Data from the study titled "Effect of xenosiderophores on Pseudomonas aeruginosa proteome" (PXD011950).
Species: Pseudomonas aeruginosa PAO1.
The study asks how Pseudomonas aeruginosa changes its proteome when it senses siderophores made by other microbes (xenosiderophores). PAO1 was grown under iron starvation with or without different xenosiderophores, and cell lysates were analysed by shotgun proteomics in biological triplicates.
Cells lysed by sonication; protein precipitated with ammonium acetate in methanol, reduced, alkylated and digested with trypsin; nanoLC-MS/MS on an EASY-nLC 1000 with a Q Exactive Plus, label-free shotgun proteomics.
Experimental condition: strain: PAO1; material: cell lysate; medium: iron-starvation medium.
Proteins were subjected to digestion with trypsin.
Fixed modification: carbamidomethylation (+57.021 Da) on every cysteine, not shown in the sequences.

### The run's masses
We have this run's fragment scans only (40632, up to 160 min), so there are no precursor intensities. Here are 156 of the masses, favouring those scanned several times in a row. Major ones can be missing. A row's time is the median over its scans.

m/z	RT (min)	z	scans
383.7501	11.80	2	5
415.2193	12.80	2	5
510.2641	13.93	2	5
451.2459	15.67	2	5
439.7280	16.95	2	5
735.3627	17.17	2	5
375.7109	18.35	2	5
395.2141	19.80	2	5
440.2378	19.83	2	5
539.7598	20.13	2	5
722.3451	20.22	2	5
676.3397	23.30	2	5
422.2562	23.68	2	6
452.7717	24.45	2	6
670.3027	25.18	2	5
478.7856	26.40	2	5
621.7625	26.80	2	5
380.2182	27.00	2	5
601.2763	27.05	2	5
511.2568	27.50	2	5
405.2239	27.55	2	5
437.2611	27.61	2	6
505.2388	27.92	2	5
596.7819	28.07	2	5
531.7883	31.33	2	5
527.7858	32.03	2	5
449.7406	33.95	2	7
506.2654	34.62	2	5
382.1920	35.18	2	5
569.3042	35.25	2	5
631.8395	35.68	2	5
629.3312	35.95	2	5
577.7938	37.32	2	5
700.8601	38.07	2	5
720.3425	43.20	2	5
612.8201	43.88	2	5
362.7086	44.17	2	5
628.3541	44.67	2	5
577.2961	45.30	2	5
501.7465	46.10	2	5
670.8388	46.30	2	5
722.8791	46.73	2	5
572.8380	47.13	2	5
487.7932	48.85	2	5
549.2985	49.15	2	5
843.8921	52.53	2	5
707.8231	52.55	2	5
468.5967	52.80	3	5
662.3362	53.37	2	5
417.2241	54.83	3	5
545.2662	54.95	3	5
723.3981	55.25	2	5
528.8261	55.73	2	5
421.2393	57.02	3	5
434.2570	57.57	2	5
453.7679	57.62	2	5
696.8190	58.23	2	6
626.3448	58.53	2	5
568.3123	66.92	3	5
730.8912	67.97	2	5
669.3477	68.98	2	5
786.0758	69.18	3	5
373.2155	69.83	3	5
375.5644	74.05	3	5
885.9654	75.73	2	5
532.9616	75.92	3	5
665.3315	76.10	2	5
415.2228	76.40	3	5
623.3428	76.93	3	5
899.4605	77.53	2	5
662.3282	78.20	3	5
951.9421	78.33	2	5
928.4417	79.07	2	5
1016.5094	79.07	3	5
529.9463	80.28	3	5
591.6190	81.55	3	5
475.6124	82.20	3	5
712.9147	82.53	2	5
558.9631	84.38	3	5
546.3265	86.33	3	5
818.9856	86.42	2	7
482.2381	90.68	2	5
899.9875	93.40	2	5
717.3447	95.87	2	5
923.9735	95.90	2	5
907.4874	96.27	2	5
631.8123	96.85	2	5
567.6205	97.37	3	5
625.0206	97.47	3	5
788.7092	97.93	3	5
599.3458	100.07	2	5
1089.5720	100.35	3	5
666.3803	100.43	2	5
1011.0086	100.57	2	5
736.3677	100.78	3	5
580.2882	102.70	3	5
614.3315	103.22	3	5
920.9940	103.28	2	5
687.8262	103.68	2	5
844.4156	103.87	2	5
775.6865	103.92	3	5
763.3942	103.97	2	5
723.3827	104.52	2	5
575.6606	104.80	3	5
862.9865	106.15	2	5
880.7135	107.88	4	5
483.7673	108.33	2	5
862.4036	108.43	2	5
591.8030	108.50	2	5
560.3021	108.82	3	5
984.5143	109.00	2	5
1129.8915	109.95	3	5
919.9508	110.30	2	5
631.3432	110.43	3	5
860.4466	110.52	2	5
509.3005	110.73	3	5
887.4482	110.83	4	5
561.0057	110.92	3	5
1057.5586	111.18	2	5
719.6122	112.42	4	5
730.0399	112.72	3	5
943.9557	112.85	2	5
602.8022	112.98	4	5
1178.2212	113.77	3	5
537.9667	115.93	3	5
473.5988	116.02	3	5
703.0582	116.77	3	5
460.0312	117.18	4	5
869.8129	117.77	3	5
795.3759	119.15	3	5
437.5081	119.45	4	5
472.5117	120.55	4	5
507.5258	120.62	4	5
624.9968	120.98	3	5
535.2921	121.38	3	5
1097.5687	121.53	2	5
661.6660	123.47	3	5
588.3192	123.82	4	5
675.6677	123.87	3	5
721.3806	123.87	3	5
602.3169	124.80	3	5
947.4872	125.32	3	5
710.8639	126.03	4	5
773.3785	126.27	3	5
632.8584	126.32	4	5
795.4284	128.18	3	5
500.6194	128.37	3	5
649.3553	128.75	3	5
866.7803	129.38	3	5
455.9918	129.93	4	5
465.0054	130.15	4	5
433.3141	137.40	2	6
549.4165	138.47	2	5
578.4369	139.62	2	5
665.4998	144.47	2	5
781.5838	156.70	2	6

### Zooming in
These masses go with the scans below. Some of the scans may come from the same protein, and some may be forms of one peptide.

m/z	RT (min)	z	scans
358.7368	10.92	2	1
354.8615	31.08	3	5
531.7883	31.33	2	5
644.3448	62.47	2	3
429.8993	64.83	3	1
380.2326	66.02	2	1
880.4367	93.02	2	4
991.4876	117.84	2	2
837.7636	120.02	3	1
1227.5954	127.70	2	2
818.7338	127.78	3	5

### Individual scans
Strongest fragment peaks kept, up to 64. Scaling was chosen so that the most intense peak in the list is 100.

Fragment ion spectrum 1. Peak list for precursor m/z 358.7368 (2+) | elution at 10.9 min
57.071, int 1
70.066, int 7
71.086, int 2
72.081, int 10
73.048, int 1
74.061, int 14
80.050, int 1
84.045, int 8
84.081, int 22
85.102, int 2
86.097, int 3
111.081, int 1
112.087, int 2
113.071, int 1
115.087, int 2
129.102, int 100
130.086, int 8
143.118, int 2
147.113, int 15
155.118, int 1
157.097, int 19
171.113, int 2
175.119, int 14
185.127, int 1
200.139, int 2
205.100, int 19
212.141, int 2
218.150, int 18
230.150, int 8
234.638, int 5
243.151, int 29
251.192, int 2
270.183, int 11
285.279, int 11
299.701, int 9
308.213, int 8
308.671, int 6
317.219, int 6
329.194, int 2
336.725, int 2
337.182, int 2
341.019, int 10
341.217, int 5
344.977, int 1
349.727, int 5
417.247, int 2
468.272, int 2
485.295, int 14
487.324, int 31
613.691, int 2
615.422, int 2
Candidate peptides:
- TKGLVAK (0.80)
Explained peaks:
147.113,y1
218.150,y2
317.219,y3
487.324,y5
615.422,y6
308.213,y6^2
230.150,b2
129.102,y1-H2O
130.086,y1-NH3
200.139,y2-H2O
299.701,y6-NH3^2
212.141,b2-H2O
74.061,a1
270.183,int GLV
341.217,int GLVA
72.081,immonium V
84.081,immonium K-NH3
86.097,immonium L/I

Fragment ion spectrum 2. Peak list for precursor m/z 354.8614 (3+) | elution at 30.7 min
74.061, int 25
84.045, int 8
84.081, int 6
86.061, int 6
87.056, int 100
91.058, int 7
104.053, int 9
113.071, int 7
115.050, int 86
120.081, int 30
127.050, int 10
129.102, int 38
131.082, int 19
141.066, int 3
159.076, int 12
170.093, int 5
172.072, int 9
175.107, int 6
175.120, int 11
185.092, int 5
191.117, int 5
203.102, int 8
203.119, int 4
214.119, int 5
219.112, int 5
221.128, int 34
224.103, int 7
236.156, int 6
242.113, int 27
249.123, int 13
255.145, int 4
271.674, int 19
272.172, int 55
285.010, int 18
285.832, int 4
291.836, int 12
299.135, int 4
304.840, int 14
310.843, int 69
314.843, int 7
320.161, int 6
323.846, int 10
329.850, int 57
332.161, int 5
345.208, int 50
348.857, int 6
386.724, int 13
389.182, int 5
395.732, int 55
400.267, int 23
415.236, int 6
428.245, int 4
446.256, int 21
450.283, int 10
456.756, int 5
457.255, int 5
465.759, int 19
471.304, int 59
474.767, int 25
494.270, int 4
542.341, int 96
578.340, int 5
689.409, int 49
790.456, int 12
Candidate peptides:
- GGGTTFAAKPR (0.99)
Explained peaks:
175.120,y1
272.172,y2
400.267,y3
471.304,y4
236.156,y4^2
542.341,y5
271.674,y5^2
689.409,y6
345.208,y6^2
790.456,y7
395.732,y7^2
446.256,y8^2
474.767,y9^2
115.050,b2
172.072,b3
255.145,y2-NH3
386.724,y7-H2O^2
465.759,y9-H2O^2
494.270,y10-H2O^2
87.056,a2
348.857,p-H2O^3
131.082,int GT-CO
141.066,int GT-H2O
159.076,int GT
175.107,int TT-CO
185.092,int TT-H2O
191.117,int FA-CO
203.102,int TT
219.112,int FA
221.128,int TF-CO
249.123,int TF
320.161,int TFA
74.061,immonium T
84.081,immonium K-NH3
120.081,immonium F

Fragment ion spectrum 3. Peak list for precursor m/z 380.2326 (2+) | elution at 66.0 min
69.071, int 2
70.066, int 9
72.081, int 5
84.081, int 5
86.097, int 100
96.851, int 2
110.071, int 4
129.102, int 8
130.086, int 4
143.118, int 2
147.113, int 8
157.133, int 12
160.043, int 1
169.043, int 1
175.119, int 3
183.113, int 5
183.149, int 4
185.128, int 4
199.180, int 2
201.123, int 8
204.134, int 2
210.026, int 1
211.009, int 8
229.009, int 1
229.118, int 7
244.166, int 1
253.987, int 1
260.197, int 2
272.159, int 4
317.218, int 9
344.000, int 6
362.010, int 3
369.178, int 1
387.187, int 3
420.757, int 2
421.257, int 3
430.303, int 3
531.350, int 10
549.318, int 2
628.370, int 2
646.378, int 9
Candidate peptides:
- LDTLGLK (0.99)
Explained peaks:
147.113,y1
260.197,y2
317.218,y3
430.303,y4
531.350,y5
646.378,y6
229.118,b2
129.102,y1-H2O
130.086,y1-NH3
628.370,y6-H2O
201.123,a2
272.159,int TLG
387.187,int DTLG
84.081,immonium K-NH3
86.097,immonium L/I

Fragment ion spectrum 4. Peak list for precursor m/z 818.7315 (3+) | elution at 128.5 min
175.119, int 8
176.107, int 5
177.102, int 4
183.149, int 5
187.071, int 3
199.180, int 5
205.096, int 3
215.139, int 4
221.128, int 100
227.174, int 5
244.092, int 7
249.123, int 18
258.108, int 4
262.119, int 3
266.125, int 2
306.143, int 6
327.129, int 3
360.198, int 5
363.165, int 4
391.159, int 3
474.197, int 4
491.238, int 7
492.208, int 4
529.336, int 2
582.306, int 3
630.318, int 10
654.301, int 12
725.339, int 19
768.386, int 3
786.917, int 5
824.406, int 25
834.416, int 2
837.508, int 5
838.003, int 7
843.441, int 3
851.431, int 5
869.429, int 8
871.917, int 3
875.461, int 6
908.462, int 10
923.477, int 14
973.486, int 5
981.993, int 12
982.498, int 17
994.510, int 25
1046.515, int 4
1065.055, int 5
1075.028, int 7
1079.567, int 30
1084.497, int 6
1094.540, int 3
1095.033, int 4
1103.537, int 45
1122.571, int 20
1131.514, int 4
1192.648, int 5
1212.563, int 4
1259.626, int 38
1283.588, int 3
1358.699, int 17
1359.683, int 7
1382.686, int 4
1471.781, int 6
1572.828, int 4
Candidate peptides:
- TFGGEFNETLVHQAVVAYMAGGR (0.99)
Explained peaks:
175.119,y1
360.198,y4
491.238,y5
654.301,y6
725.339,y7
824.406,y8
923.477,y9
994.510,y10
1122.571,y11
1259.626,y12
630.318,y12^2
1358.699,y13
1471.781,y14
1572.828,y15
786.917,y15^2
851.431,y16^2
908.462,y17^2
981.993,y18^2
1046.515,y19^2
1075.028,y20^2
1103.537,y21^2
249.123,b2
306.143,b3
363.165,b4
492.208,b5
1094.540,y21-H2O^2
1095.033,y21-NH3^2
474.197,b5-H2O
221.128,a2
177.102,int FG-CO
187.071,int GE
205.096,int FG
215.139,int TL
244.092,int NE
262.119,int FN
266.125,int HQ
391.159,int EFN
982.498,y18^2 iso1

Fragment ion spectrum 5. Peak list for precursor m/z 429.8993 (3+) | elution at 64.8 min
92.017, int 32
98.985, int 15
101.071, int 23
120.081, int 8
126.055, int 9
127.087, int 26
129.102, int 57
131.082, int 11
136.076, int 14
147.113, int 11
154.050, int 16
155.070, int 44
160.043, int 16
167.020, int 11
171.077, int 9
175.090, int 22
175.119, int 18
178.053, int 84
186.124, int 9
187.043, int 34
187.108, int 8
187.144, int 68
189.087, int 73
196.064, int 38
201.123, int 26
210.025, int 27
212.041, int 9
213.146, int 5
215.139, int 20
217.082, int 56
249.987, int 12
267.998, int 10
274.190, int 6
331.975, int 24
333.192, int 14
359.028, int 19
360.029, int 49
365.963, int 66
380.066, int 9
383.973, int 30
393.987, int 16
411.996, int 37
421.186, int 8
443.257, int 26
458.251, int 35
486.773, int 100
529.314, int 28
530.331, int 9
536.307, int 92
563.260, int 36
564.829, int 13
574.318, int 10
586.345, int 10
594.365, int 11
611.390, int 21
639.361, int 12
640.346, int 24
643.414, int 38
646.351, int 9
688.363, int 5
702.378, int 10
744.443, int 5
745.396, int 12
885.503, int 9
Candidate peptides:
- SEVSGGGKKPWR (0.99)
Explained peaks:
175.119,y1
458.251,y3
586.345,y4
885.503,y8
443.257,y8^2
486.773,y9^2
536.307,y10^2
217.082,b2
189.087,a2

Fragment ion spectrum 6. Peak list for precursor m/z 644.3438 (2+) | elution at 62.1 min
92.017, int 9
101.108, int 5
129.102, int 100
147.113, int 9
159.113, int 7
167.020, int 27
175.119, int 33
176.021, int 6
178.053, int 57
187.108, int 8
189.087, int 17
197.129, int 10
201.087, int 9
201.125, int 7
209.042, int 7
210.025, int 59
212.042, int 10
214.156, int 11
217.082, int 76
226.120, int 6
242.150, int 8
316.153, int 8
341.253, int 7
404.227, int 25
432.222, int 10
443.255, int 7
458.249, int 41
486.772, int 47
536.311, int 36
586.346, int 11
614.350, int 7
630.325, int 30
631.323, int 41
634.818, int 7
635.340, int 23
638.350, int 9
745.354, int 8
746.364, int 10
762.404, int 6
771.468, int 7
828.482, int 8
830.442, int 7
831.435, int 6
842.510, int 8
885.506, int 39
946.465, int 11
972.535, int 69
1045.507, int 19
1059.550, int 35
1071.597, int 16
Same neutral mass as scan 5, at another charge, but 3 min earlier. Shared peaks include scan 5's b2, y1, y3, y4, y8, y8^2, y9^2 and y10^2.
Candidate peptides:
- SEVSGGGKKPWR (0.99)
Explained peaks:
175.119,y1
458.249,y3
586.346,y4
771.468,y6
828.482,y7
885.506,y8
443.255,y8^2
972.535,y9
486.772,y9^2
1071.597,y10
536.311,y10^2
217.082,b2
316.153,b3
830.442,b9
189.087,a2
635.340,p-H2O^2
159.113,int VS-CO
187.108,int VS
101.108,immonium K

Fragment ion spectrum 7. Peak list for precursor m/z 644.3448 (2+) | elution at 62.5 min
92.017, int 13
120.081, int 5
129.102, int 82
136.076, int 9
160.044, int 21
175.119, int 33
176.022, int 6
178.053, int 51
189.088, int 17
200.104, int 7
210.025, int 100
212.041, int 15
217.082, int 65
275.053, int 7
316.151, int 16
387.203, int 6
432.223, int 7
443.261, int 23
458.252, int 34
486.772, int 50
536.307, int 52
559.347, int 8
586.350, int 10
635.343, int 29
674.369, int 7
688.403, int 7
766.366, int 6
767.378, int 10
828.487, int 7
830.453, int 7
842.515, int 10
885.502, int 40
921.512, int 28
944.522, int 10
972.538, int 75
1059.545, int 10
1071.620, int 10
Same neutral mass as scan 5, at another charge, but 2 min earlier. Shared peaks include scan 5's b2, y1, y3, y4, y8, y8^2, y9^2 and y10^2.
Candidate peptides:
- SEVSGGGKKPWR (0.99)
Explained peaks:
175.119,y1
458.252,y3
586.350,y4
828.487,y7
885.502,y8
443.261,y8^2
972.538,y9
486.772,y9^2
1071.620,y10
536.307,y10^2
217.082,b2
316.151,b3
189.088,a2
635.343,p-H2O^2

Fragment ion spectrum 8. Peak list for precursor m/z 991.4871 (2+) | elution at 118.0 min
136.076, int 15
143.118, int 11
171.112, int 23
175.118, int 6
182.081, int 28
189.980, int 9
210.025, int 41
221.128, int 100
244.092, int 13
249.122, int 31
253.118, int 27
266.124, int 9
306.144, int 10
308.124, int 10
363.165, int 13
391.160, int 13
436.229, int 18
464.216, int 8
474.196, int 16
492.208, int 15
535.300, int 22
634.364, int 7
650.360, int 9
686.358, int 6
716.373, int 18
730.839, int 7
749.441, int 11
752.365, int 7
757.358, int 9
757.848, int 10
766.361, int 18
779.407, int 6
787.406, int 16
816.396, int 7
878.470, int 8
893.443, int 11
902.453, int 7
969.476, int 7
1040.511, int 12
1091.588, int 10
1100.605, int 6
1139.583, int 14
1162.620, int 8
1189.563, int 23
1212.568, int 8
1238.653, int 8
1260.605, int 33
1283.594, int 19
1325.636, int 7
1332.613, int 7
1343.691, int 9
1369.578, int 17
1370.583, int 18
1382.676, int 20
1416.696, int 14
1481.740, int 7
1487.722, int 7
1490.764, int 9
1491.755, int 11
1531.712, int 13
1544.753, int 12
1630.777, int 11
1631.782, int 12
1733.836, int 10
Compared with scan 4, the neutral mass is about 472.21 Da lighter. The peaks in common include that scan's b2, b3, b4 and b5. Moved by the same mass: that scan's y12 to 787.406 (y7 here), y15 to 1100.605 (y10 here).
Candidate peptides:
- TFGGEFNETLVHQAVVAY (0.99)
Explained peaks:
182.081,y1
253.118,y2
787.406,y7
1100.605,y10
1343.691,y12
1490.764,y13
1733.836,y16
249.122,b2
306.144,b3
363.165,b4
492.208,b5
1332.613,b12
730.839,b13^2
1531.712,b14
766.361,b14^2
1630.777,b15
474.196,b5-H2O
757.358,b14-H2O^2
757.848,b14-NH3^2
221.128,a2
464.216,a5
143.118,int AV-CO
171.112,int AV
244.092,int NE
266.124,int HQ
391.160,int EFN
436.229,int VHQA
136.076,immonium Y
1491.755,y13 iso1
1631.782,b15 iso1

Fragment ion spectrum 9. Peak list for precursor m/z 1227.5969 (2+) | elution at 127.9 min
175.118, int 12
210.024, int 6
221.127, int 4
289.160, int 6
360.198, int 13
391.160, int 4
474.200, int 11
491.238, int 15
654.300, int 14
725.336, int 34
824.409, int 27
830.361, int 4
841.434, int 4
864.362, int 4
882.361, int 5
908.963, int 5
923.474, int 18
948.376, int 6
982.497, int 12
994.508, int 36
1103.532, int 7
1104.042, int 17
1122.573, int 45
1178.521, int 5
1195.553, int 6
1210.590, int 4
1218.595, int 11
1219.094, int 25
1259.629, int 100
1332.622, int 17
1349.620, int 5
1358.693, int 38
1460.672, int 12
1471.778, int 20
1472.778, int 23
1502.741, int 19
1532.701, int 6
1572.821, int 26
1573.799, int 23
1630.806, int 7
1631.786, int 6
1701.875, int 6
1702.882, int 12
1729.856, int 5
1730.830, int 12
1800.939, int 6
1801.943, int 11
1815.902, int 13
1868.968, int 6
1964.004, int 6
Same neutral mass as scan 4, in a different charge state. Recurring here: scan 4's y9, y10, y11, y12, y13, y14, y15 and y21^2.
Candidate peptides:
- TFGGEFNETLVHQAVVAYMAGGR (0.99)
Explained peaks:
175.118,y1
289.160,y3
360.198,y4
491.238,y5
654.300,y6
725.336,y7
824.409,y8
923.474,y9
994.508,y10
1122.573,y11
1259.629,y12
1358.693,y13
1471.778,y14
1572.821,y15
1701.875,y16
1815.902,y17
1103.532,y21^2
882.361,b8
1195.553,b11
1332.622,b12
1460.672,b13
1630.806,b15
1729.856,b16
982.497,b18^2
474.200,b5-H2O
864.362,b8-H2O
1178.521,b11-NH3
221.127,a2
1218.595,p-H2O^2
1219.094,p-NH3^2
391.160,int EFN
1104.042,y21^2 iso1
1472.778,y14 iso1
1702.882,y16 iso1

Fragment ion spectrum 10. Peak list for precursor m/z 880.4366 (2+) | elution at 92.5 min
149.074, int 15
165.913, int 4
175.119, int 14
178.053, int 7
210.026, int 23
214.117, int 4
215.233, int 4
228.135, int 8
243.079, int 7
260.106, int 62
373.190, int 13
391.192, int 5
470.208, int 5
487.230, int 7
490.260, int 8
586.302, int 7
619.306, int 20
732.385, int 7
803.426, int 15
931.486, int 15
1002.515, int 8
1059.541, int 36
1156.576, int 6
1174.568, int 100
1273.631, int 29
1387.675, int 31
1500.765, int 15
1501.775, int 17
Candidate peptides:
- MQLNVN(+0.98)GAQAIEVSER (0.99)
Explained peaks:
175.119,y1
391.192,y3
490.260,y4
619.306,y5
732.385,y6
803.426,y7
931.486,y8
1002.515,y9
1059.541,y10
1174.568,y11
1273.631,y12
1387.675,y13
1500.765,y14
260.106,b2
373.190,b3
487.230,b4
586.302,b5
1156.576,y11-H2O
243.079,b2-NH3
470.208,b4-NH3
214.117,int NV
228.135,int LN
1501.775,y14 iso1

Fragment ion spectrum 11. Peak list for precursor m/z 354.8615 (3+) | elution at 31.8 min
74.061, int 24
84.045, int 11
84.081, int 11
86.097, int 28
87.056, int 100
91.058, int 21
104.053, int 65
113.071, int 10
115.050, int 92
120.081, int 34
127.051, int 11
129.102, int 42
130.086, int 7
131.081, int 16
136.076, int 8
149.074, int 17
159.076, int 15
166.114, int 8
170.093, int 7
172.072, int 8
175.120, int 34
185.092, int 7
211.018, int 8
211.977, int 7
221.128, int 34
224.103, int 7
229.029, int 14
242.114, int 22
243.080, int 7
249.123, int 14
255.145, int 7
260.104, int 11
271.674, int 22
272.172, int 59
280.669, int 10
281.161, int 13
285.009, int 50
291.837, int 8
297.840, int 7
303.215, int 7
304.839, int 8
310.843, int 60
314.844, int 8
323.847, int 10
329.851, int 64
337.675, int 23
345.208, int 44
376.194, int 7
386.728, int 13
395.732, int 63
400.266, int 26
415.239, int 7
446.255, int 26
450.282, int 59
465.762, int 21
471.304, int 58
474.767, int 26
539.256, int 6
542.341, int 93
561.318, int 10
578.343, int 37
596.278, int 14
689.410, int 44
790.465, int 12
The same precursor as scan 2. Shared peaks include that scan's y5, y5^2, y6, y6^2, y7, y7^2, y8^2 and y9^2.
Candidate peptides:
- GGGTTFAAKPR (0.99)
Explained peaks:
175.120,y1
272.172,y2
400.266,y3
471.304,y4
542.341,y5
271.674,y5^2
689.410,y6
345.208,y6^2
790.465,y7
395.732,y7^2
446.255,y8^2
297.840,y8^3
474.767,y9^2
115.050,b2
172.072,b3
255.145,y2-NH3
386.728,y7-H2O^2
465.762,y9-H2O^2
87.056,a2
131.081,int GT-CO
159.076,int GT
221.128,int TF-CO
249.123,int TF
74.061,immonium T
84.081,immonium K-NH3
120.081,immonium F

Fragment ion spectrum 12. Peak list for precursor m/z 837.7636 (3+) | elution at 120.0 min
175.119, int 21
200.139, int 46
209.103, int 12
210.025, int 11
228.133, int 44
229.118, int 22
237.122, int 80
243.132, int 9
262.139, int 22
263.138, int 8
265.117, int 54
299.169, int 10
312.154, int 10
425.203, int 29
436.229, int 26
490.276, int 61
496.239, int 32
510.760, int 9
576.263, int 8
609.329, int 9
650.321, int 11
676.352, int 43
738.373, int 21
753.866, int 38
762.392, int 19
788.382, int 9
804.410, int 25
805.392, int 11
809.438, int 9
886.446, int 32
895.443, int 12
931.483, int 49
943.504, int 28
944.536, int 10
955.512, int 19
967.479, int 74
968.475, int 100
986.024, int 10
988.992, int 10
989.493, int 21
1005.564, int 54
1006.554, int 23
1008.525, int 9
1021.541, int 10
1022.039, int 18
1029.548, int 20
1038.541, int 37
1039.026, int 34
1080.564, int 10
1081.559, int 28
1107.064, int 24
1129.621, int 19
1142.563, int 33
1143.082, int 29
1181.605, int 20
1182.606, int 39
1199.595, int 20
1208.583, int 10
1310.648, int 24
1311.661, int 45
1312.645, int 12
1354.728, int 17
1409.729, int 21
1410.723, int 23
Candidate peptides:
- NLAHVDVRDVQGSDPVSLIAYDK (0.99)
Explained peaks:
262.139,y2
425.203,y3
496.239,y4
609.329,y5
809.438,y7
1005.564,y9
931.483,y17^2
988.992,y18^2
1038.541,y19^2
1107.064,y20^2
738.373,y20^3
1142.563,y21^2
228.133,b2
299.169,b3
436.229,b4
650.321,b6
510.760,b9^2
753.866,b14^2
895.443,b17^2
1008.525,b19^2
1029.548,y19-H2O^2
886.446,b17-H2O^2
200.139,a2
312.154,int DPV
989.493,y18^2 iso1

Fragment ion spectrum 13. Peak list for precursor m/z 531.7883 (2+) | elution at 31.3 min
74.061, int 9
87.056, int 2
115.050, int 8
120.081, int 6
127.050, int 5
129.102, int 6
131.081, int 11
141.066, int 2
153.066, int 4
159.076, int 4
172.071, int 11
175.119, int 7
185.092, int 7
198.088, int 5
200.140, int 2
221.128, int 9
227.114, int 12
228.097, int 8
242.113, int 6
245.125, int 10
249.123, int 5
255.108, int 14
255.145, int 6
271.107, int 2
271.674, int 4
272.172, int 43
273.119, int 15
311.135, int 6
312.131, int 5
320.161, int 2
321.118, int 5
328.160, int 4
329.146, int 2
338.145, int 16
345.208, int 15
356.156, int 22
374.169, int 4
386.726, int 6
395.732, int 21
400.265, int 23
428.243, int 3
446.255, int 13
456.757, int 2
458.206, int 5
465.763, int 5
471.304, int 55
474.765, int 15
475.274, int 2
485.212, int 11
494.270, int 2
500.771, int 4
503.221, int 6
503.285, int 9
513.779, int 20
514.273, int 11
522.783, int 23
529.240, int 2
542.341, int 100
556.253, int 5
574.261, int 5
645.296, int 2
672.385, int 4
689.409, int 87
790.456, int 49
Same neutral mass as scan 2, at another charge. Shared peaks include scan 2's y5, y5^2, y6, y6^2, y7, y7^2, y8^2 and y9^2.
Candidate peptides:
- GGGTTFAAKPR (0.99)
Explained peaks:
175.119,y1
272.172,y2
400.265,y3
471.304,y4
542.341,y5
271.674,y5^2
689.409,y6
345.208,y6^2
790.456,y7
395.732,y7^2
446.255,y8^2
474.765,y9^2
115.050,b2
172.071,b3
273.119,b4
374.169,b5
255.145,y2-NH3
672.385,y6-NH3
386.726,y7-H2O^2
465.763,y9-H2O^2
494.270,y10-H2O^2
255.108,b4-H2O
356.156,b5-H2O
503.221,b6-H2O
574.261,b7-H2O
645.296,b8-H2O
87.056,a2
245.125,a4
522.783,p-H2O^2
131.081,int GT-CO
141.066,int GT-H2O
159.076,int GT
200.140,int AK
221.128,int TF-CO
249.123,int TF
320.161,int TFA
74.061,immonium T
120.081,immonium F

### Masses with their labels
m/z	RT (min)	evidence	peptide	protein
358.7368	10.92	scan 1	TKGLVAK (uncertain)	rplD, if the peptide is right
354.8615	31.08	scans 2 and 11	GGGTTFAAKPR	rplD
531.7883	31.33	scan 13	GGGTTFAAKPR	rplD
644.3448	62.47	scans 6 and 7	SEVSGGGKKPWR	rplD
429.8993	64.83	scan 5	SEVSGGGKKPWR	rplD
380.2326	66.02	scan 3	LDTLGLK	rplD
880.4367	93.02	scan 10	MQLNVN(+0.98)GAQAIEVSER	rplD
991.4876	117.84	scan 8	TFGGEFNETLVHQAVVAY	rplD
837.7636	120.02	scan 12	NLAHVDVRDVQGSDPVSLIAYDK	rplD
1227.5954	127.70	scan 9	TFGGEFNETLVHQAVVAYMAGGR	rplD
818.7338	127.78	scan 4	TFGGEFNETLVHQAVVAYMAGGR	rplD

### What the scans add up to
- Scans 2, 3, 4, 5, 6, 7, 8, 9, 10, 11, 12 and 13: 7 peptides of Large ribosomal subunit protein uL4 (rplD, Q9HWD6). These scans cover residues 1-39, 49-60, 79-89, 137-143 and 162-184 of its 200 residues. Scan 1 may belong here too.